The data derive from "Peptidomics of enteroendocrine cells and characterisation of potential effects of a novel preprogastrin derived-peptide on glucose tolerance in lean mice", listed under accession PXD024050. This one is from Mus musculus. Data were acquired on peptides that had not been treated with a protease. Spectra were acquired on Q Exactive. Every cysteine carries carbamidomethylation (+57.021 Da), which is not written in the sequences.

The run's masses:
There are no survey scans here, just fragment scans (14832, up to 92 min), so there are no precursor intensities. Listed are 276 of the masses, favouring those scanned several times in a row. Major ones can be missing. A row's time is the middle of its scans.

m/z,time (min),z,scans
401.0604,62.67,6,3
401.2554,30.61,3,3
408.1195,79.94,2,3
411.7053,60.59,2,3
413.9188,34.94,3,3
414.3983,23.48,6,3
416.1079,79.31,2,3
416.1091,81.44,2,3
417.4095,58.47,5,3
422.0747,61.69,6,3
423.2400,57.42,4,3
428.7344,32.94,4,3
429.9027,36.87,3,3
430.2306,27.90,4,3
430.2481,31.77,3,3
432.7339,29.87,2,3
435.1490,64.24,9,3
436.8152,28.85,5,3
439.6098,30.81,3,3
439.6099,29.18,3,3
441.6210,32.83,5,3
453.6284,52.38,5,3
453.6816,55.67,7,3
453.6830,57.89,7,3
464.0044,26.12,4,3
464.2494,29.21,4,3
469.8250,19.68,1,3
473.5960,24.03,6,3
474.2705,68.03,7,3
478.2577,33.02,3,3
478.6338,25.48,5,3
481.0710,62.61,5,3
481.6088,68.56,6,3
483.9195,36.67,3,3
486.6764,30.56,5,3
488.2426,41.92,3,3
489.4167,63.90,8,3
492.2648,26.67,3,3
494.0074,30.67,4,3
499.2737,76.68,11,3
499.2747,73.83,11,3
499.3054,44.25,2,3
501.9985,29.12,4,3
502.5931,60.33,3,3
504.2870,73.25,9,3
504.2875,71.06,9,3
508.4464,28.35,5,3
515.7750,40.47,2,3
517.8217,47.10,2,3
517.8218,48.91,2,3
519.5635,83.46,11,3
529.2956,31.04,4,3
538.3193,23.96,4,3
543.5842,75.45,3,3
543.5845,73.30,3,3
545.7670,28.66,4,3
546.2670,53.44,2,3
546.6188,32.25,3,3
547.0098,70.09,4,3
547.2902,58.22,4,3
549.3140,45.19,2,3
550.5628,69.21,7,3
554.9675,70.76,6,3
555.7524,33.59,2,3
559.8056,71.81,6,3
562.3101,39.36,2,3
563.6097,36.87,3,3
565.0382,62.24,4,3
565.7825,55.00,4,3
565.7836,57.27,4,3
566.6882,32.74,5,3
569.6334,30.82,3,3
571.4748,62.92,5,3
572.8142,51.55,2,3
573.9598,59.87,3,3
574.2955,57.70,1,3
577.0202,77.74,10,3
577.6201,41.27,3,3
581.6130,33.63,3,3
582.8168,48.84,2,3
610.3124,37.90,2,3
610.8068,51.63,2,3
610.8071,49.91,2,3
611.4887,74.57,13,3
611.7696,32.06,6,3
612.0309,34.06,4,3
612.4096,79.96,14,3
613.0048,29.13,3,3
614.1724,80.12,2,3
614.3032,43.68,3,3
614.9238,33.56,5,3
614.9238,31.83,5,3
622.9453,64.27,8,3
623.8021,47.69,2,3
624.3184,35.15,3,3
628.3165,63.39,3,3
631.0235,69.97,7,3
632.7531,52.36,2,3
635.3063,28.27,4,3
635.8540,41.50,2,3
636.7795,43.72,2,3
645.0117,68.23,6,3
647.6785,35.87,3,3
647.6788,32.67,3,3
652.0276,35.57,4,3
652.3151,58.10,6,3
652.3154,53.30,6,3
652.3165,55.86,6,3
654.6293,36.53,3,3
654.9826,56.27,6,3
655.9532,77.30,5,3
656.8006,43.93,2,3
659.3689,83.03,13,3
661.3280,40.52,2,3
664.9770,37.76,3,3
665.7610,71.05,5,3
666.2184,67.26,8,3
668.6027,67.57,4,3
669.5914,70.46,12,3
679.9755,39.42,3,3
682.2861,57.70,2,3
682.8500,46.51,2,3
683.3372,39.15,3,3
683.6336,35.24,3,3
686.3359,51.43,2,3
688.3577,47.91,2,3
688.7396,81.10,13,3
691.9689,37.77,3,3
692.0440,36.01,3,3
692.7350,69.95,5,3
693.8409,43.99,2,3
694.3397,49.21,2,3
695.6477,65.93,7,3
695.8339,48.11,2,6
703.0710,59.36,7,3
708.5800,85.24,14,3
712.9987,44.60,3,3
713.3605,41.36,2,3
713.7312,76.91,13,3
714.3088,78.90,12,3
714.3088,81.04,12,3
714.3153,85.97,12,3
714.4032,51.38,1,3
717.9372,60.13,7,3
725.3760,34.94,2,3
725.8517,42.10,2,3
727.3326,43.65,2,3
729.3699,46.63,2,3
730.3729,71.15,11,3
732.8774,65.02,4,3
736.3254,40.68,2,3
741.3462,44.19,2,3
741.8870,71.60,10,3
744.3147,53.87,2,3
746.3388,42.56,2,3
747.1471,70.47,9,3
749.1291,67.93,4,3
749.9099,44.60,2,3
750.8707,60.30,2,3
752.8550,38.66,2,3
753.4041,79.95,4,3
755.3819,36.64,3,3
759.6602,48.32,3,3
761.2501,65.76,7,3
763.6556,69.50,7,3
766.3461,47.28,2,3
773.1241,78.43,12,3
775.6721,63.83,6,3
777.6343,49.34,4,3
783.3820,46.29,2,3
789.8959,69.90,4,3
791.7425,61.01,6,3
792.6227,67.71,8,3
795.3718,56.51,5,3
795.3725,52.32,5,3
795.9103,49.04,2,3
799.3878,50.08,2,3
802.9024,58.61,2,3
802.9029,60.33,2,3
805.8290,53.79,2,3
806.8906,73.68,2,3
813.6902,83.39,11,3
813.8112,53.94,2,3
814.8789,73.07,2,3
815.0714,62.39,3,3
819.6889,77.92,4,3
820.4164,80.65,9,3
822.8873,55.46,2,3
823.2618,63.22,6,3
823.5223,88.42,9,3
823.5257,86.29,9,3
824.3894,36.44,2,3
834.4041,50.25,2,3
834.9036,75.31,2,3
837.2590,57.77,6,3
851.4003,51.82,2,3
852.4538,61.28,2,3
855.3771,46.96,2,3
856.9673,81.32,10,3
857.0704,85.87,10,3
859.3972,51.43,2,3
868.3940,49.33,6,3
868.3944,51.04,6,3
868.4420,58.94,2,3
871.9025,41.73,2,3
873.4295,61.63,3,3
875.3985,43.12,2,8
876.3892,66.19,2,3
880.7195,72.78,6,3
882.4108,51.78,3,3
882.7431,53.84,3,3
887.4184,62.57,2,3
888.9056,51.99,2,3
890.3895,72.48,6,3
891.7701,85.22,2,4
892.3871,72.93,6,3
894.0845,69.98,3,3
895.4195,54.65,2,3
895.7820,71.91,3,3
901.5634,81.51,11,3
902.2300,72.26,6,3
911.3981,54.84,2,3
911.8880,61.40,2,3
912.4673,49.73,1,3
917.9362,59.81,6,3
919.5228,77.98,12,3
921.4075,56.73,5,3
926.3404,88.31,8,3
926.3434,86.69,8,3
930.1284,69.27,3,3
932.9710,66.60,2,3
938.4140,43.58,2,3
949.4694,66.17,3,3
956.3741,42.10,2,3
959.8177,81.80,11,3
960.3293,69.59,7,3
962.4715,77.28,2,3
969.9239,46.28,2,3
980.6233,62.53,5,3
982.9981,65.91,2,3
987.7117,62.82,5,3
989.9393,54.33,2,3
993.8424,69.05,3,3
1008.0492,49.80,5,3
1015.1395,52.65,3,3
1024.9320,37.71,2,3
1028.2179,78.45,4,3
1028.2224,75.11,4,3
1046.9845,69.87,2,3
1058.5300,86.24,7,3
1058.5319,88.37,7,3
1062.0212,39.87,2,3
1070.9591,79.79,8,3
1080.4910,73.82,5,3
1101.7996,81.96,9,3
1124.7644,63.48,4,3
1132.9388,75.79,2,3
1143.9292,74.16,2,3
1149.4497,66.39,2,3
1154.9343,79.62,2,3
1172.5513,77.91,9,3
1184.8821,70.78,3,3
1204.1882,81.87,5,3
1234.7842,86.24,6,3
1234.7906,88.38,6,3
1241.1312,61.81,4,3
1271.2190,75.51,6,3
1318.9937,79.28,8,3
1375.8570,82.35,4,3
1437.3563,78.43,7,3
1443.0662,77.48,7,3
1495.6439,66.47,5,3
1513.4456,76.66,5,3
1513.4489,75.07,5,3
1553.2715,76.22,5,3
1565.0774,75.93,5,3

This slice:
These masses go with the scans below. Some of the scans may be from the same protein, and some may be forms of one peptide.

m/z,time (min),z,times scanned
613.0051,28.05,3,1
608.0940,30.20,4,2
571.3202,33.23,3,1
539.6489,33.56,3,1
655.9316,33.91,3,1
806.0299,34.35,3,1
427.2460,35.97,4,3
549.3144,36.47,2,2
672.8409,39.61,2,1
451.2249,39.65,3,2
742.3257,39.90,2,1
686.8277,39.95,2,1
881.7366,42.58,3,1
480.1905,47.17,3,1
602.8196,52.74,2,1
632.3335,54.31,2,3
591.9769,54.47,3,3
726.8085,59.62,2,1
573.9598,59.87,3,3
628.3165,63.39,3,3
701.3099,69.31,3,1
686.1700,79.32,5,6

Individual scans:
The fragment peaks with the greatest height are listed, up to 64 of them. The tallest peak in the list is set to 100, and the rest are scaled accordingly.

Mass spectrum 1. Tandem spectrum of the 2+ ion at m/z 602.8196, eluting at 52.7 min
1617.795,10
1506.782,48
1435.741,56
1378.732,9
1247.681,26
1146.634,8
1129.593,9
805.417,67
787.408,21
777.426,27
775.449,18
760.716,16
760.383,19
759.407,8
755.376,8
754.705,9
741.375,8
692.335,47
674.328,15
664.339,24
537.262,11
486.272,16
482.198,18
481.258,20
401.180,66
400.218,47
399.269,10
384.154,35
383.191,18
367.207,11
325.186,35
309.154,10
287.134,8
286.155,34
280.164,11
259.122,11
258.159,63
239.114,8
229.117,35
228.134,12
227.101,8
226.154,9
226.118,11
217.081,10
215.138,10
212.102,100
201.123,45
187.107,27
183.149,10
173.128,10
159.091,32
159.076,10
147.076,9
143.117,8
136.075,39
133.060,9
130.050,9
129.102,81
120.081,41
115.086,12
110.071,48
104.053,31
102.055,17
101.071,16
Proposed peptide: HTDAGPIIPNLG
Match probability: 0.90
Lower-ranked matches: none
Source protein: Pancreatic triacylglycerol lipase (Pnlip, Q6P8U6)
Assigned peaks: immonium H at 110.071, b2 at 239.114, y4-NH3 at 383.191, y4 at 400.218, b5 at 482.198, a7 at 664.339, b7-H2O at 674.328, b7 at 692.335, a8 at 777.426, b8-H2O at 787.408, b8 at 805.417, b11 at 1129.593

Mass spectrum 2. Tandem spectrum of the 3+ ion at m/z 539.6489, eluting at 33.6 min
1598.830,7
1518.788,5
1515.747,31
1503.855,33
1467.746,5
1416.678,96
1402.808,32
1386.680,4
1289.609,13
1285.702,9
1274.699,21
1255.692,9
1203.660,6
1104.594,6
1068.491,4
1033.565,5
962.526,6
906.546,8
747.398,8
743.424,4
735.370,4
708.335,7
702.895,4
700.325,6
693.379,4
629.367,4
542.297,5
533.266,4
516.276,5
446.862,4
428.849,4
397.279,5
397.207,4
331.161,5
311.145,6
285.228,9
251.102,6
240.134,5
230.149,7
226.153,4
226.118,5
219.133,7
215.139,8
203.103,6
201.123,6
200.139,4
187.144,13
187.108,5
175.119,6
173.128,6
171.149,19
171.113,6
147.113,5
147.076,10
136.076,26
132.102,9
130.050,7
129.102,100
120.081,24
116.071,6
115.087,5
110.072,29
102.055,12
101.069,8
Proposed peptide: ITKAVAASKERSGVSL
Match probability: 0.99
Lower-ranked matches: none
Source protein: Histone H1.4 (H1-4, P43274) (or a close relative)
Assigned peaks: immonium E at 102.055, y1 at 132.102, a2 at 187.144, y2-H2O at 201.123, b2 at 215.139, y2 at 219.133, internal-SGVS at 331.161, b15(2+) at 743.424, y7 at 747.398, y9 at 962.526, y10 at 1033.565, y11 at 1104.594, y12 at 1203.660, y13 at 1274.699, y14 at 1402.808, y15 at 1503.855

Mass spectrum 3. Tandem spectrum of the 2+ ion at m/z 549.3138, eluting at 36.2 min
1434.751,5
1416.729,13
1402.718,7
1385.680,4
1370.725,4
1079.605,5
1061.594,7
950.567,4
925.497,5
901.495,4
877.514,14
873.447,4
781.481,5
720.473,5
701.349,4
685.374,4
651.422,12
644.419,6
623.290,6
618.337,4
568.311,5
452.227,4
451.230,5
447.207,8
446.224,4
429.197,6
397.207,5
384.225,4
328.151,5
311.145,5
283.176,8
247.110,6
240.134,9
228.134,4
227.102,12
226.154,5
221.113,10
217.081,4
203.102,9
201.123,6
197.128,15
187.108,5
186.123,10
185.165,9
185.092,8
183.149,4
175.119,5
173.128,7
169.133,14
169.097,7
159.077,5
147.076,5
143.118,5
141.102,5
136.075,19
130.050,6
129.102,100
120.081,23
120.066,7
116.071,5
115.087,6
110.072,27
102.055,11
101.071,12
Proposed peptide: PVIKGGVPETT
Match probability: 0.90
Lower-ranked matches: none
Source protein: Aldehyde dehydrogenase, dimeric NADP-preferring (Aldh3a1, P47739)
Assigned peaks: y1-H2O at 102.055, y1 at 120.066, a2 at 169.133, b2 at 197.128, y2-H2O at 203.102, y2 at 221.113, y4-H2O at 429.197, y4 at 447.207, b7 at 651.422, b9 at 877.514, y9 at 901.495

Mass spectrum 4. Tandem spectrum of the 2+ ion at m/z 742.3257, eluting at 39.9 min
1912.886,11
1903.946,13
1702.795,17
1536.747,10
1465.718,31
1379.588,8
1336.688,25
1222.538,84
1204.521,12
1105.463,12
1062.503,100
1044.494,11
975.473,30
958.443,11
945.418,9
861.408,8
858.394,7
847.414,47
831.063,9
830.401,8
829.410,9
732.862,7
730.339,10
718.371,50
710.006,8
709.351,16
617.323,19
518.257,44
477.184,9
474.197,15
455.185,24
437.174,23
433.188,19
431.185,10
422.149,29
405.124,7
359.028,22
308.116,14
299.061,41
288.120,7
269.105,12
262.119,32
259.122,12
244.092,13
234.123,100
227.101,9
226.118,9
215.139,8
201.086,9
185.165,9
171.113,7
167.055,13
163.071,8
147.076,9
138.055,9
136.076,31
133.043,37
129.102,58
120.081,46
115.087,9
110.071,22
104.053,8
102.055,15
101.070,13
Proposed peptide: NFCSQETVREDV
Match probability: 0.99
Lower-ranked matches: none
Source protein: Pancreatic triacylglycerol lipase (Pnlip, Q6P8U6)
Assigned peaks: immonium Q at 101.070, immonium E at 102.055, immonium F at 120.081, immonium C(cam) at 133.043, a2 at 234.123, b2 at 262.119, b3-NH3 at 405.124, b3 at 422.149, y4 at 518.257, y5 at 617.323, y6 at 718.371, y7-H2O at 829.410, y7 at 847.414, y8-NH3 at 958.443, y8 at 975.473, y9-H2O at 1044.494, y9 at 1062.503, b9-NH3 at 1105.463, y10-H2O at 1204.521, y10 at 1222.538

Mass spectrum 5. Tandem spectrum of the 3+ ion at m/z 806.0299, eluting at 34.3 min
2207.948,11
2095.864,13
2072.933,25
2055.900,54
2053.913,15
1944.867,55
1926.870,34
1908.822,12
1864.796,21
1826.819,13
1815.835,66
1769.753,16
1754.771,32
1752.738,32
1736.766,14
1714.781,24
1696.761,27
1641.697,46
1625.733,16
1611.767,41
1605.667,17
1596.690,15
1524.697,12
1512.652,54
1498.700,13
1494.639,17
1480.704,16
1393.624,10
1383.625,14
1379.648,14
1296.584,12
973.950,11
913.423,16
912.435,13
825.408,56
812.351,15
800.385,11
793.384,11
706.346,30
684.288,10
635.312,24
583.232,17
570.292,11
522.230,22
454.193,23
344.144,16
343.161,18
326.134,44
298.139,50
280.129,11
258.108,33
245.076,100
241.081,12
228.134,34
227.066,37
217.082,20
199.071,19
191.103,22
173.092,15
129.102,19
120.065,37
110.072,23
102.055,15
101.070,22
Proposed peptide: EDVQETDTSQKDQSPASHEIAT
Match probability: 0.99
Lower-ranked matches: none
Source protein: Alpha-1-antitrypsin 1-1 (Serpina1a, P07758) (or a close relative)
Assigned peaks: immonium Q at 101.070, a1 at 102.055, immonium H at 110.072, y1 at 120.065, y2-H2O at 173.092, y2 at 191.103, a2 at 217.082, b2-H2O at 227.066, internal-VQ at 228.134, b2 at 245.076, internal-QE at 258.108, b3-H2O at 326.134, internal-DVQ at 343.161, b3 at 344.144, b4-H2O at 454.193, internal-PASHE at 522.230, y5 at 570.292, b5-H2O at 583.232, internal-PASHEI at 635.312, b6-H2O at 684.288, y13(2+) at 706.346, y15(2+) at 800.385, y8 at 825.408, y9 at 912.435, y14-H2O at 1480.704, y14 at 1498.700, y16-H2O at 1696.761, y16 at 1714.781, y17 at 1815.835, y18-H2O at 1926.870, y18 at 1944.867, y19-NH3 at 2055.900, y19 at 2072.933, b19-NH3 at 2095.864, b20-H2O at 2207.948

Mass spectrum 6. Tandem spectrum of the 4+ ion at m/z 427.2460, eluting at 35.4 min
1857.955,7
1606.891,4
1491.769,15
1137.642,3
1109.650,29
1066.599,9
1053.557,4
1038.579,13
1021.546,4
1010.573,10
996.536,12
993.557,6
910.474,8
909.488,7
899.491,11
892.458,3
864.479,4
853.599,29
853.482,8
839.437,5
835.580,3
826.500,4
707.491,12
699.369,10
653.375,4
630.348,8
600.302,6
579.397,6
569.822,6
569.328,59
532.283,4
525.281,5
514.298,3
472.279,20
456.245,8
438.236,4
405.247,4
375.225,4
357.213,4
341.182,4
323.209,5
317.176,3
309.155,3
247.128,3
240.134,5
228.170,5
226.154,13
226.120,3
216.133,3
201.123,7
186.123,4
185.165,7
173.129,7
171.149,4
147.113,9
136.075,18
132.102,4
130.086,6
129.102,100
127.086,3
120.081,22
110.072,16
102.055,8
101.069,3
Proposed peptide: VKEQKGKGPGGAPPKDL
Match probability: 0.99
Lower-ranked matches: none
Source protein: Gastrokine-1 (Gkn1, Q9CR36)
Assigned peaks: immonium E at 102.055, y1 at 132.102, b2 at 228.170, y2 at 247.128, b3 at 357.213, y3 at 375.225, y4 at 472.279, y5 at 569.328, p(2+) at 853.482, b11 at 1066.599, b12 at 1137.642, y16 at 1606.891

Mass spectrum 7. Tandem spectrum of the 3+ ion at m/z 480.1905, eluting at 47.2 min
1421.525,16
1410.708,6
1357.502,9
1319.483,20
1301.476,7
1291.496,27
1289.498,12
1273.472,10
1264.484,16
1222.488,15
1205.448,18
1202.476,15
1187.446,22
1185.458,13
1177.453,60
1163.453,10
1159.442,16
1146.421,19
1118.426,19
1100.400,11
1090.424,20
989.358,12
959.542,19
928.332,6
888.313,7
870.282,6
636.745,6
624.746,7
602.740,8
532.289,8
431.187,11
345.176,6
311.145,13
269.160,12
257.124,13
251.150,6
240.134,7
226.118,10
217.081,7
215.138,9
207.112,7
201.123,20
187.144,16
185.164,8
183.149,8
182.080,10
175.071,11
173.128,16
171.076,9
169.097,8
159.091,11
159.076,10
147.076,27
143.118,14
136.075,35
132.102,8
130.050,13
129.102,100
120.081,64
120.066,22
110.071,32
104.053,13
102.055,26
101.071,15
Proposed peptide: none found

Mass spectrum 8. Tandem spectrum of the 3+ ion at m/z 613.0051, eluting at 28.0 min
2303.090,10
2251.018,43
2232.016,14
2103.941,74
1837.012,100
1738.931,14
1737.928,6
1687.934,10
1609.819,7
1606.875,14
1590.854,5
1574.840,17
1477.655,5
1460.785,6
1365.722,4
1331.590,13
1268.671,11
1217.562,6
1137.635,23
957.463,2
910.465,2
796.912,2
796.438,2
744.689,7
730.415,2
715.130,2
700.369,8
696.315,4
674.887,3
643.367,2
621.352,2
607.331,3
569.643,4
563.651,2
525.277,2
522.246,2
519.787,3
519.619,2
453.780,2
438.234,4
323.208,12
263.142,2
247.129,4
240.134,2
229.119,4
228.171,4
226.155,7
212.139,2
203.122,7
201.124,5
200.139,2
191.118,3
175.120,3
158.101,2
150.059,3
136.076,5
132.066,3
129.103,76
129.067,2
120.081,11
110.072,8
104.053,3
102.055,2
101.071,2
Against scan 6, this peptide measures about 131.04 Da heavier. The peaks in common include scan 6's b2 and b12. Shifted by that mass: scan 6's y1 to 263.142 (y2 here), y5 to 700.369 (y6 here), y16 to 1737.928 (y17 here).
Proposed peptide: VKEQKGKGPGGAPPKDLM
Match probability: 0.90
Lower-ranked matches: none
Source protein: Gastrokine-1 (Gkn1, Q9CR36)
Assigned peaks: immonium Q at 101.071, immonium E at 102.055, immonium M at 104.053, y1 at 150.059, b2 at 228.171, y2 at 263.142, p-NH3(3+) at 607.331, y6 at 700.369, b15(2+) at 730.415, y16-NH3(2+) at 796.912, b12 at 1137.635, b16 at 1574.840, y16 at 1609.819, b17 at 1687.934, y17 at 1737.928

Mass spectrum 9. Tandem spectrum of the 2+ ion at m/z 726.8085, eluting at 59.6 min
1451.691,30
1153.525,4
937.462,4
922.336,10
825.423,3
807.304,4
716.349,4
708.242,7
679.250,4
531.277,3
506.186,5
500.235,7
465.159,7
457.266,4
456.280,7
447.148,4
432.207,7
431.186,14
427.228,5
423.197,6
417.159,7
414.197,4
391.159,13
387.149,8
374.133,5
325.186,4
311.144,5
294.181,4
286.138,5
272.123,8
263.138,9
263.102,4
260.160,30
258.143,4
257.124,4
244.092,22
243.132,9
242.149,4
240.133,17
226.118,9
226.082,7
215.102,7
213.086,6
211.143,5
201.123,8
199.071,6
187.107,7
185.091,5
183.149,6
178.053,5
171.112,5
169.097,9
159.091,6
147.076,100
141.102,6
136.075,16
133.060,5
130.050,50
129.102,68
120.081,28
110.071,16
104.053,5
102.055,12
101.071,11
Proposed peptide: NEFDSDVDVGDLQ
Match probability: 0.99
Lower-ranked matches: none
Source protein: Pancreatic triacylglycerol lipase (Pnlip, Q6P8U6)
Assigned peaks: immonium Q at 101.071, immonium E at 102.055, immonium F at 120.081, y1-NH3 at 130.050, y1 at 147.076, internal-DV-CO at 187.107, internal-DV at 215.102, b2-H2O at 226.082, y2-H2O at 242.149, y2-NH3 at 243.132, b2 at 244.092, y2 at 260.160, internal-FD at 263.102, internal-DVG at 272.123, internal-GDL at 286.138, b3-NH3 at 374.133, internal-DVGD at 387.149, b3 at 391.159, y4-H2O at 414.197, internal-DSDV at 417.159, y4 at 432.207, internal-FDSD at 465.159, b4 at 506.186, y5 at 531.277, b6 at 708.242, b7 at 807.304, b8 at 922.336

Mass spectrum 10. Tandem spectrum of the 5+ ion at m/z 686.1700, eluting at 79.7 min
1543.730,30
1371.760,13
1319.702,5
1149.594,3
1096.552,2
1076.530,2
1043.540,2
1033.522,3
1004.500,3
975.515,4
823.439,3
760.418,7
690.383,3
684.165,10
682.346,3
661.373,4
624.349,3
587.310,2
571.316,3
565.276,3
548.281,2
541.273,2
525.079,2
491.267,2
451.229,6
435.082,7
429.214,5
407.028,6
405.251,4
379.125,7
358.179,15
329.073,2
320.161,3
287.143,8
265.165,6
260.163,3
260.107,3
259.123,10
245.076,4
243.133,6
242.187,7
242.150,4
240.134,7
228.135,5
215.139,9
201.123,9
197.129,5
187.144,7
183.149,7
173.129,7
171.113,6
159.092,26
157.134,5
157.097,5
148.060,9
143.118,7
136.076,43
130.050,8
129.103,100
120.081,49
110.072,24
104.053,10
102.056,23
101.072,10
Proposed peptide: no peptide assigned

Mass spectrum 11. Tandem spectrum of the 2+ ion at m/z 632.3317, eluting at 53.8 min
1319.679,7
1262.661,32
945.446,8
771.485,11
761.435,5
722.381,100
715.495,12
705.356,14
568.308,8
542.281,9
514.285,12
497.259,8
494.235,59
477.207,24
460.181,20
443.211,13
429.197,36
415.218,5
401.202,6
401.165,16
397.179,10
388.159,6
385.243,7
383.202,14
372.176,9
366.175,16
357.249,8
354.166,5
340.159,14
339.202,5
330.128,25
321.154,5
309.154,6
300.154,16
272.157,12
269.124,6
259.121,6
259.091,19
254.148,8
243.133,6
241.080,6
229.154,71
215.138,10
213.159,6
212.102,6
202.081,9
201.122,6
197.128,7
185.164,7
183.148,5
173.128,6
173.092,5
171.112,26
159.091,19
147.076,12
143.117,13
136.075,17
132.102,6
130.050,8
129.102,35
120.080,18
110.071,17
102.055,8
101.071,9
Proposed peptide: VAEEIPGPNQPL
Match probability: 0.99
Lower-ranked matches: none
Source protein: Gastrokine-1 (Gkn1, Q9CR36)
Assigned peaks: immonium Q at 101.071, immonium E at 102.055, y1 at 132.102, a2 at 143.117, b2 at 171.112, y2 at 229.154, internal-GPN at 269.124, a3 at 272.157, b3 at 300.154, internal-AEE at 330.128, y3-H2O at 339.202, internal-PNQ at 340.159, internal-EEI-H2O at 354.166, internal-PGPN at 366.175, internal-EEI at 372.176, internal-GPNQ at 397.179, a4 at 401.202, b4 at 429.197, internal-AEEI at 443.211, internal-PGPNQ at 494.235, a5 at 514.285, b5 at 542.281, y5 at 568.308, y7-NH3 at 705.356, y7 at 722.381

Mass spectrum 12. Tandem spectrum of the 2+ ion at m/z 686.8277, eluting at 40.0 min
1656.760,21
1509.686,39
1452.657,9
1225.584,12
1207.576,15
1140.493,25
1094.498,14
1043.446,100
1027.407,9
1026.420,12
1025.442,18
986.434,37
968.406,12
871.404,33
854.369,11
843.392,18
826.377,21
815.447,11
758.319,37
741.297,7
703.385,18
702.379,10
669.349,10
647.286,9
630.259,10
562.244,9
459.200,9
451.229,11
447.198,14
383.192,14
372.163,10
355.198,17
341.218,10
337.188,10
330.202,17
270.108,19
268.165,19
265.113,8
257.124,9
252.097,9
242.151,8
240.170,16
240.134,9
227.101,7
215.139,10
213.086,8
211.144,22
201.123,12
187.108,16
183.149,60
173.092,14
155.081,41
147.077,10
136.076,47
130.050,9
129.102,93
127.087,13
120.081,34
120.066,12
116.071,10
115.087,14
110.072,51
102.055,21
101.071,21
Proposed peptide: FSHSGNQLDGPIT
Match probability: 0.99
Lower-ranked matches: none
Source protein: Zymogen granule membrane protein 16 (Zg16, Q8K0C5)
Assigned peaks: immonium Q at 101.071, y1-H2O at 102.055, immonium H at 110.072, y1 at 120.066, immonium F at 120.081, y2-H2O at 215.139, internal-GPI at 268.165, internal-DGP at 270.108, y3 at 330.202, b3 at 372.163, internal-LDGP at 383.192, b4 at 459.200, b11-NH3(2+) at 562.244, b6 at 630.259, b7-NH3 at 741.297, b7 at 758.319, b8-NH3 at 854.369, b8 at 871.404, b9-H2O at 968.406, b9 at 986.434, b10-H2O at 1025.442, b10-NH3 at 1026.420, b10 at 1043.446, b11 at 1140.493, y12-H2O at 1207.576, y12 at 1225.584

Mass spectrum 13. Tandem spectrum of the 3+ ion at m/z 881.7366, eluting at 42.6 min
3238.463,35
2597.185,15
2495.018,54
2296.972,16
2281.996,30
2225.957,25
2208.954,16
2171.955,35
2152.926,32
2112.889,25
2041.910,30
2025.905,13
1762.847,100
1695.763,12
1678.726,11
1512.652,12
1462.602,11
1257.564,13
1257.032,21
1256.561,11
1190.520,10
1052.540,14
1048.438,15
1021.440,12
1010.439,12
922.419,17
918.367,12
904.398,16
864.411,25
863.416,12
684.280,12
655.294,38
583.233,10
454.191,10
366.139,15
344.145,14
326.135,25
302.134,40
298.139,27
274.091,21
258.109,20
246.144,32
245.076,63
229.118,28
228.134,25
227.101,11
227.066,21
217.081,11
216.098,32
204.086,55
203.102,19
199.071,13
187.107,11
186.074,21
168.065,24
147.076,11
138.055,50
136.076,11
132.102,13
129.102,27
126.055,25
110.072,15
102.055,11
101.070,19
Relative to scan 5, the neutral mass is about 227.12 Da heavier. Recurring here: scan 5's b2 and b3. Moved by the same mass: that scan's y8 to 1052.540 (y10 here).
Proposed peptide: EDVQETDTSQKDQSPASHEIATNL
Match probability: 0.90
Lower-ranked matches: none
Source protein: Alpha-1-antitrypsin 1-1 (Serpina1a, P07758) (or a close relative)
Assigned peaks: immonium Q at 101.070, a1 at 102.055, immonium H at 110.072, y1 at 132.102, a2 at 217.081, b2-H2O at 227.066, y2-H2O at 228.134, y2-NH3 at 229.118, b2 at 245.076, y2 at 246.144, b3-H2O at 326.135, b3 at 344.145, b4-H2O at 454.191, b5-H2O at 583.233, b6-H2O at 684.280, y16(2+) at 863.416, b8 at 918.367, b19-NH3(2+) at 1048.438, y10 at 1052.540, b22-H2O(2+) at 1190.520, b23(2+) at 1256.561, y23(2+) at 1257.564, y19-NH3 at 2025.905, b19 at 2112.889, b20-NH3 at 2208.954, b20 at 2225.957, b21 at 2296.972

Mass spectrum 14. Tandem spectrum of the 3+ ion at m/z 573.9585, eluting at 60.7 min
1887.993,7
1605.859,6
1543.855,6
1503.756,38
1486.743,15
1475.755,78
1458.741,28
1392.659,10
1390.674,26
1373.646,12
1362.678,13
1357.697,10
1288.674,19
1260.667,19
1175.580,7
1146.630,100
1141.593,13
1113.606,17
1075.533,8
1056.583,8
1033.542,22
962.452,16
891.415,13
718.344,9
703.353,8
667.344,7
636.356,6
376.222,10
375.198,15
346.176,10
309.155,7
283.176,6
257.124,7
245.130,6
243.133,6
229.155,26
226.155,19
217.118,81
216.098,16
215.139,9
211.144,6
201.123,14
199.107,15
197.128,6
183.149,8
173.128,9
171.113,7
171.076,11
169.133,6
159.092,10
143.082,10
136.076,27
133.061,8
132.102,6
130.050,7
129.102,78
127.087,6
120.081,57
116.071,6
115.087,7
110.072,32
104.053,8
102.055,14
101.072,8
Proposed peptide: NTFGPKIAGMCRGIPT
Match probability: 0.99
Lower-ranked matches: none
Source protein: Gastrokine-1 (Gkn1, Q9CR36)
Assigned peaks: y1-H2O at 102.055, immonium M at 104.053, immonium F at 120.081, y2-H2O at 199.107, b2 at 216.098, y2 at 217.118, internal-GPK at 283.176, y6 at 703.353, y8 at 891.415, y9 at 962.452, y10 at 1075.533, y13 at 1357.697, a13 at 1362.678, b13-NH3 at 1373.646, b13 at 1390.674, a14 at 1475.755, b14-NH3 at 1486.743, b14 at 1503.756

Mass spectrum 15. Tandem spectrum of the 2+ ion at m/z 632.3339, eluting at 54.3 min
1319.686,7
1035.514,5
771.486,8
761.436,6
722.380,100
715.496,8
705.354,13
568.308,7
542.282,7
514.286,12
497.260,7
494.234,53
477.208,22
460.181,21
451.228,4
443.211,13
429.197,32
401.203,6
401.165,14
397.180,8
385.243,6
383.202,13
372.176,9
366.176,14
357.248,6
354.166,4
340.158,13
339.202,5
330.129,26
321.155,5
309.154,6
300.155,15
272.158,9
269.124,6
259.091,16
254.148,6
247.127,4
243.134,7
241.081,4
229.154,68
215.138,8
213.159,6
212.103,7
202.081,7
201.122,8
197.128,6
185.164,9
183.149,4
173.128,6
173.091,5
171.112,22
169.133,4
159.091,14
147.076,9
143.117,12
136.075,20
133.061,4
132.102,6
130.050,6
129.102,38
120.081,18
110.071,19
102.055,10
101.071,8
The same precursor as scan 11. Shared peaks include scan 11's b2, b3, b4, b5, y1, y2, y5 and y7.
Proposed peptide: VAEEIPGPNQPL
Match probability: 0.99
Lower-ranked matches: none
Source protein: Gastrokine-1 (Gkn1, Q9CR36)
Assigned peaks: immonium Q at 101.071, immonium E at 102.055, y1 at 132.102, a2 at 143.117, b2 at 171.112, y2 at 229.154, internal-GPN at 269.124, a3 at 272.158, b3 at 300.155, internal-AEE at 330.129, y3-H2O at 339.202, internal-PNQ at 340.158, internal-EEI-H2O at 354.166, internal-PGPN at 366.176, internal-EEI at 372.176, internal-GPNQ at 397.180, a4 at 401.203, b4 at 429.197, internal-AEEI at 443.211, internal-PGPNQ at 494.234, a5 at 514.286, b5 at 542.282, y5 at 568.308, y7-NH3 at 705.354, y7 at 722.380, b10 at 1035.514

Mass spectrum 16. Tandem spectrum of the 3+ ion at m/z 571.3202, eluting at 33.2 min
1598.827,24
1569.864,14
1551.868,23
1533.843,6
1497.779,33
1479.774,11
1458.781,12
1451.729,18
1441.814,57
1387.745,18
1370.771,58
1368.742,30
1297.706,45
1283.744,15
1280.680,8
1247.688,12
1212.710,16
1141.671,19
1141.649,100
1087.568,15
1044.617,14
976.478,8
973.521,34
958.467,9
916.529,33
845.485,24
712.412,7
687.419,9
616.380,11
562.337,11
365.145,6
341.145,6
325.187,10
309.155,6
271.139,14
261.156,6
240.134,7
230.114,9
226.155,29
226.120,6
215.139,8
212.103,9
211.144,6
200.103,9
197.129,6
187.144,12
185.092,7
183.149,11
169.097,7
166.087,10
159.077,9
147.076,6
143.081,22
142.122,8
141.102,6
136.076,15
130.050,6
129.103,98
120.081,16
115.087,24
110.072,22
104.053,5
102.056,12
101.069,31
Proposed peptide: AAQASAAPKAGTATGRIVA
Match probability: 0.99
Lower-ranked matches: none
Source protein: ATP synthase F(1) complex catalytic subunit beta, mitochondrial (Atp5f1b, P56480)
Assigned peaks: a2 at 115.087, b2 at 143.081, internal-ASA-H2O at 212.103, internal-ASA at 230.114, internal-AAP at 240.134, b3 at 271.139, y12-H2O(2+) at 562.337, y6 at 616.380, y7 at 687.419, y16-H2O(2+) at 712.412, y9 at 845.485, y10 at 916.529, y11 at 1044.617, y12 at 1141.671, y13 at 1212.710, y14 at 1283.744, y15 at 1370.771, y16 at 1441.814, y17-H2O at 1551.868, y17 at 1569.864

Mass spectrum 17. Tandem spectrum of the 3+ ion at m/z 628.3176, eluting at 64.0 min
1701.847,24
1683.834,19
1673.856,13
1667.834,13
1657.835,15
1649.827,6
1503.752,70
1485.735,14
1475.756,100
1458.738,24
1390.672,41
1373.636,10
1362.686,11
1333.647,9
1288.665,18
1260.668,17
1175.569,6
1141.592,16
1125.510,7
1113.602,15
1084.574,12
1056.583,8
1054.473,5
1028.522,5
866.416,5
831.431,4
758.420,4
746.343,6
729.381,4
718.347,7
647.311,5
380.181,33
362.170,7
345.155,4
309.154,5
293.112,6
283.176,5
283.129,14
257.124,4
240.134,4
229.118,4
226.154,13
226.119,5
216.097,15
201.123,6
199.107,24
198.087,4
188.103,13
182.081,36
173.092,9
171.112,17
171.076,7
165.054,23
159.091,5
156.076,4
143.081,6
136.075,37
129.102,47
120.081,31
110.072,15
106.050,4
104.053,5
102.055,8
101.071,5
Against scan 14, the neutral mass is about 163.08 Da heavier. Recurring here: that scan's b2, b13 and b14. Moved by the same mass: that scan's y6 to 866.416 (y7 here), y8 to 1054.473 (y9 here), y9 to 1125.510 (y10 here).
Proposed peptide: NTFGPKIAGMCRGIPTY
Match probability: 0.99
Lower-ranked matches: none
Source protein: Gastrokine-1 (Gkn1, Q9CR36)
Assigned peaks: immonium M at 104.053, immonium F at 120.081, immonium Y at 136.075, internal-GI at 171.112, y1 at 182.081, a2 at 188.103, b2-H2O at 198.087, internal-PT at 199.107, b2 at 216.097, internal-PK at 226.154, y2 at 283.129, internal-GPK at 283.176, b3-H2O at 345.155, y3-H2O at 362.170, y3 at 380.181, b7 at 758.420, y7 at 866.416, y9 at 1054.473, y10 at 1125.510, b12 at 1333.647, b13-NH3 at 1373.636, b13 at 1390.672, a14 at 1475.756, b14-H2O at 1485.735, b14 at 1503.752, y15-H2O at 1649.827, y15 at 1667.834, a16 at 1673.856, b16-H2O at 1683.834, b16 at 1701.847

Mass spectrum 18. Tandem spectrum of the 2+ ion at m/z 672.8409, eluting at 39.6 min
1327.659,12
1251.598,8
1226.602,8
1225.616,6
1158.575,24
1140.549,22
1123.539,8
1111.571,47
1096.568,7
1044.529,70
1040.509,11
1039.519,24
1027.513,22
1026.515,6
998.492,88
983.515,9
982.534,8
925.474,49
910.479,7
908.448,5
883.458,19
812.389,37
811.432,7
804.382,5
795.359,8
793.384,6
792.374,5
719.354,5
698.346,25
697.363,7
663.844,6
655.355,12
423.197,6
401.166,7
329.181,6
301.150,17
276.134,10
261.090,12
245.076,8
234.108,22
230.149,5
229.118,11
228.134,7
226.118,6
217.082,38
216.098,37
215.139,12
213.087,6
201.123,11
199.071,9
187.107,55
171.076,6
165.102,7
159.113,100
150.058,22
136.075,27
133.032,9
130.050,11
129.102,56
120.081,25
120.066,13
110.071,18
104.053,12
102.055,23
Proposed peptide: SVNPTRVEDLNT
Match probability: 0.99
Lower-ranked matches: none
Source protein: Gastrokine-1 (Gkn1, Q9CR36)
Assigned peaks: y1-H2O at 102.055, y1 at 120.066, a2 at 159.113, b2 at 187.107, internal-VE-CO at 201.123, y2-H2O at 216.098, y2-NH3 at 217.082, internal-LN at 228.134, internal-VE at 229.118, y2 at 234.108, internal-ED at 245.076, b3 at 301.150, y3-H2O at 329.181, b6 at 655.355, internal-PTRVED at 698.346, b8 at 883.458, b9 at 998.492, y9-H2O at 1026.515, y9-NH3 at 1027.513, y9 at 1044.529, b10 at 1111.571, y10 at 1158.575, b11 at 1225.616

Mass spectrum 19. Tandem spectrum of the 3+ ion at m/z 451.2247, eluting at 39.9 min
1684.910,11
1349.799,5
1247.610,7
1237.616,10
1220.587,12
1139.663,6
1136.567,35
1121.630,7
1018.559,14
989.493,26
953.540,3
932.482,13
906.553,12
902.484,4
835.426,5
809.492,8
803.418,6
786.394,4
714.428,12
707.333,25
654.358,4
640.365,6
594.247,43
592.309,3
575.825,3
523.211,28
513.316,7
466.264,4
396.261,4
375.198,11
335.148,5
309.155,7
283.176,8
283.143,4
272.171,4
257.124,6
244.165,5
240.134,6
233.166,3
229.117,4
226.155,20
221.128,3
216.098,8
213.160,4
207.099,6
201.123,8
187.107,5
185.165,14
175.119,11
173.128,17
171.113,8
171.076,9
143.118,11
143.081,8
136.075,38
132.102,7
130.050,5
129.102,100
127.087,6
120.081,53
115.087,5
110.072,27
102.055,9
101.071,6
Relative to scan 14, the neutral mass is about 368.20 Da lighter. The peaks in common include that scan's b2. Shifted by that mass: scan 14's y6 to 335.148 (y2 here), y8 to 523.211 (y4 here), y9 to 594.247 (y5 here), y10 to 707.333 (y6 here), y13 to 989.493 (y9 here).
Proposed peptide: NTFGPKIAGMCR
Match probability: 0.99
Lower-ranked matches: none
Source protein: Gastrokine-1 (Gkn1, Q9CR36)
Assigned peaks: immonium F at 120.081, y1 at 175.119, b2 at 216.098, internal-GPK at 283.176, y2 at 335.148, internal-GPKI at 396.261, y4 at 523.211, y5 at 594.247, y6 at 707.333, y7 at 835.426, y8 at 932.482, y9 at 989.493, y10 at 1136.567, y11-NH3 at 1220.587, y11 at 1237.616

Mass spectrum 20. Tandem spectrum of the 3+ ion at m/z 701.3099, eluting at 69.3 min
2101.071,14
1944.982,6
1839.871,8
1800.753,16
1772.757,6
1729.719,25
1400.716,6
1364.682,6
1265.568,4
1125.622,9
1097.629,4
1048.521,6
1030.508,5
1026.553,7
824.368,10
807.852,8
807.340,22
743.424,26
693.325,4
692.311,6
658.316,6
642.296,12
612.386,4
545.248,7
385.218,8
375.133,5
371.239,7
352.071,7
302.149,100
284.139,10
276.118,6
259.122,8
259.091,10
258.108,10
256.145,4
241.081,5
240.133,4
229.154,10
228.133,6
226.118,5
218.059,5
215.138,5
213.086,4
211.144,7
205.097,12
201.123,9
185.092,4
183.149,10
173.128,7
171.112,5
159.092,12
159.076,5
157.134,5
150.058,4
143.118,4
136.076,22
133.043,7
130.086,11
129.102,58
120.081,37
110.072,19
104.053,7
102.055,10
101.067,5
Proposed peptide: REVCFDKLGCFSDDAPW
Match probability: 0.99
Lower-ranked matches: none
Source protein: Pancreatic triacylglycerol lipase (Pnlip, Q6P8U6)
Assigned peaks: immonium E at 102.055, immonium F at 120.081, immonium C(cam) at 133.043, immonium W at 159.092, y1 at 205.097, y2-H2O at 284.139, y2 at 302.149, b3 at 385.218, b4 at 545.248, b5 at 692.311, b6 at 807.340, b13(2+) at 807.852, b8-H2O at 1030.508, b8 at 1048.521, b10 at 1265.568, b14 at 1729.719, a15 at 1772.757, b15 at 1800.753

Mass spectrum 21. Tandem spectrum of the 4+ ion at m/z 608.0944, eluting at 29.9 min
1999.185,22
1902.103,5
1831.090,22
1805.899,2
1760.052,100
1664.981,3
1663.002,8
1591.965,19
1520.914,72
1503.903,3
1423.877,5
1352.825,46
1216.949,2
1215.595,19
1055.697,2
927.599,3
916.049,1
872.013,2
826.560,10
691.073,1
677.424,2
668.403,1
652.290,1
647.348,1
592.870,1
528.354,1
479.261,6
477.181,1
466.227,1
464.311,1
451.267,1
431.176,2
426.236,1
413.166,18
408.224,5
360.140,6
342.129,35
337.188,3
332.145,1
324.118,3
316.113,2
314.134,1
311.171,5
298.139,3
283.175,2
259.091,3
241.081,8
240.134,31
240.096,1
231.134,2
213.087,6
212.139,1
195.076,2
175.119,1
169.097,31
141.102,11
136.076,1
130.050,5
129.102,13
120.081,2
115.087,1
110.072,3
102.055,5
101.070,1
Proposed peptide: (ac)-SETAPAAPAAPAPAEKTPVKKKAR
Match probability: 0.99
Lower-ranked matches: none
Source protein: Histone H1.4 (H1-4, P43274)
Assigned peaks: a1 at 102.055, b1 at 130.050, internal-AP-CO at 141.102, internal-AP at 169.097, y1 at 175.119, internal-APA at 240.134, b2-H2O at 241.081, b2 at 259.091, internal-PAE at 298.139, internal-APAA at 311.171, a3 at 332.145, internal-PAAP at 337.188, b3-H2O at 342.129, b3 at 360.140, internal-PAAPA at 408.224, b4-H2O at 413.166, internal-PAEK at 426.236, b4 at 431.176, y8(2+) at 464.311, internal-PAPAE at 466.227, internal-PAAPAA at 479.261, y9(2+) at 528.354, y10(2+) at 592.870, b7-H2O at 652.290, y12-NH3(2+) at 668.403, y7 at 826.560, y17-NH3(2+) at 872.013, y18(2+) at 916.049, y8 at 927.599, y9 at 1055.697, y12 at 1352.825, y13 at 1423.877, y14-NH3 at 1503.903, y14 at 1520.914, y15 at 1591.965, y16 at 1663.002, y17 at 1760.052, y18 at 1831.090, y19 at 1902.103, y20 at 1999.185

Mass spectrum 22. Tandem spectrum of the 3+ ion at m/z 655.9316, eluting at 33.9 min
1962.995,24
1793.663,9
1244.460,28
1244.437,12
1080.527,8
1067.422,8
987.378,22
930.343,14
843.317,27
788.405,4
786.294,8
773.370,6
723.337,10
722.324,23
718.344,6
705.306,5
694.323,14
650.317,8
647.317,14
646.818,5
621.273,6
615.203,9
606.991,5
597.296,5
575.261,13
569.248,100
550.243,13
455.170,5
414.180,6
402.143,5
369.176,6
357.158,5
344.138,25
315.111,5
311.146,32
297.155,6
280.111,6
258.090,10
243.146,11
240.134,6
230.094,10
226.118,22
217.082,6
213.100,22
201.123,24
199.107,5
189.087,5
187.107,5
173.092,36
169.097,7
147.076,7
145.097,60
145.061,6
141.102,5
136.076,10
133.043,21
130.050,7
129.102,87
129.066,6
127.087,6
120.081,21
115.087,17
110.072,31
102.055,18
Proposed peptide: TANKCFPCGSGGCPQMGH
Match probability: 0.99
Lower-ranked matches: none
Source protein: Pancreatic triacylglycerol lipase (Pnlip, Q6P8U6)
Assigned peaks: immonium H at 110.072, immonium F at 120.081, immonium C(cam) at 133.043, internal-GS at 145.061, a2 at 145.097, b2 at 173.092, y2 at 213.100, internal-PQ at 226.118, internal-PC-CO at 230.094, internal-NK at 243.146, internal-PC at 258.090, internal-PCG at 315.111, y3 at 344.138, internal-PQM at 357.158, internal-PCGS at 402.143, internal-PQMG at 414.180, y4-NH3 at 455.170, internal-NKCF at 550.243, y5 at 569.248, b5 at 575.261, b6-NH3 at 705.306, b6 at 722.324, y7 at 786.294, y8 at 843.317, y9 at 930.343, y10 at 987.378, y12 at 1244.460, y16 at 1793.663

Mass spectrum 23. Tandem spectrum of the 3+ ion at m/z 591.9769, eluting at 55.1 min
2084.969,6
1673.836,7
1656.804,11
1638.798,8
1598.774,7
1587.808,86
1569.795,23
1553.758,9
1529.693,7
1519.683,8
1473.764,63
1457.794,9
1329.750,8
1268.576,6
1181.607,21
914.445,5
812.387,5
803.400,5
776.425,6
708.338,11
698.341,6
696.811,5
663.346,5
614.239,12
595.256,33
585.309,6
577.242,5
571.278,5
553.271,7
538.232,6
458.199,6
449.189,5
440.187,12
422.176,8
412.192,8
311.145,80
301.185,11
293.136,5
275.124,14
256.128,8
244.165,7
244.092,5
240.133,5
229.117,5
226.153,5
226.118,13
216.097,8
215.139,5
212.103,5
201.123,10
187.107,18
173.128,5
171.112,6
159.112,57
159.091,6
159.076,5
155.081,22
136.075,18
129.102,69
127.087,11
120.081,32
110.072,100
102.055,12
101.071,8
Against scan 18, the neutral mass is about 429.24 Da heavier. Shared peaks include scan 18's b2. Shifted by that mass: scan 18's y2 to 663.346 (y6 here), y9 to 1473.764 (y13 here), y10 to 1587.808 (y14 here).
Proposed peptide: SVNPTRVEDLNTFGPK
Match probability: 0.90
Lower-ranked matches: none
Source protein: Gastrokine-1 (Gkn1, Q9CR36)
Assigned peaks: immonium E at 102.055, immonium F at 120.081, y1-H2O at 129.102, a2 at 159.112, b2 at 187.107, y2-H2O at 226.153, y2 at 244.165, y3 at 301.185, y6 at 663.346, internal-PTRVED at 698.341, y7 at 776.425, y13 at 1473.764, y14-H2O at 1569.795, y14 at 1587.808

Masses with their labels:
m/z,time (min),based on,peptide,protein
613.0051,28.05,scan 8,VKEQKGKGPGGAPPKDLM,Gkn1
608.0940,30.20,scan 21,(ac)-SETAPAAPAAPAPAEKTPVKKKAR,H1-4
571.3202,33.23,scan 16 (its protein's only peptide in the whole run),AAQASAAPKAGTATGRIVA,Atp5f1b (rests on one peptide)
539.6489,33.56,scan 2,ITKAVAASKERSGVSL,H1-4 (or a close relative)
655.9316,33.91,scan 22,TANKCFPCGSGGCPQMGH,Pnlip
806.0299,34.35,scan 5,EDVQETDTSQKDQSPASHEIAT,Serpina1a (or a close relative)
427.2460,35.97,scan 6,VKEQKGKGPGGAPPKDL,Gkn1
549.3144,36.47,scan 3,PVIKGGVPETT,Aldh3a1
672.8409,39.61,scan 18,SVNPTRVEDLNT,Gkn1
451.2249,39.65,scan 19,NTFGPKIAGMCR,Gkn1
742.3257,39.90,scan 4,NFCSQETVREDV,Pnlip
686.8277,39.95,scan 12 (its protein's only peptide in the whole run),FSHSGNQLDGPIT,Zg16 (rests on one peptide)
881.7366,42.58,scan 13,EDVQETDTSQKDQSPASHEIATNL,Serpina1a (or a close relative)
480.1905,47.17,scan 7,no label,-
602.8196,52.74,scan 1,HTDAGPIIPNLG,Pnlip
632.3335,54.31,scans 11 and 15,VAEEIPGPNQPL,Gkn1
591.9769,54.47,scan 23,SVNPTRVEDLNTFGPK,Gkn1
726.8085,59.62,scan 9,NEFDSDVDVGDLQ,Pnlip
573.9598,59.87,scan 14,NTFGPKIAGMCRGIPT,Gkn1
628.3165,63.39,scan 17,NTFGPKIAGMCRGIPTY,Gkn1
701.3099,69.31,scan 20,REVCFDKLGCFSDDAPW,Pnlip
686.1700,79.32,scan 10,no label,-

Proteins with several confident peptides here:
- Scans 1, 4, 9, 20 and 22: 5 peptides of Pancreatic triacylglycerol lipase (Pnlip, Q6P8U6). These scans cover residues 17-33, 220-231, 309-326, 401-413 and 447-458 of its 465 residues.
- Scans 2 and 21: 2 peptides of Histone H1.4 (H1-4, P43274). These scans cover residues 2-25 and 44-59 of its 219 residues. 1 of the peptides could also come from a close relative.
- Scans 5 and 13: 2 peptides of Alpha-1-antitrypsin 1-1 (Serpina1a, P07758). These scans cover residues 25-48 of its 413 residues. Each could also come from a close relative.
- Scans 6, 8, 11, 14, 15, 17, 18, 19 and 23: 8 peptides of Gastrokine-1 (Gkn1, Q9CR36). These scans cover residues 101-118 and 120-158 of its 184 residues.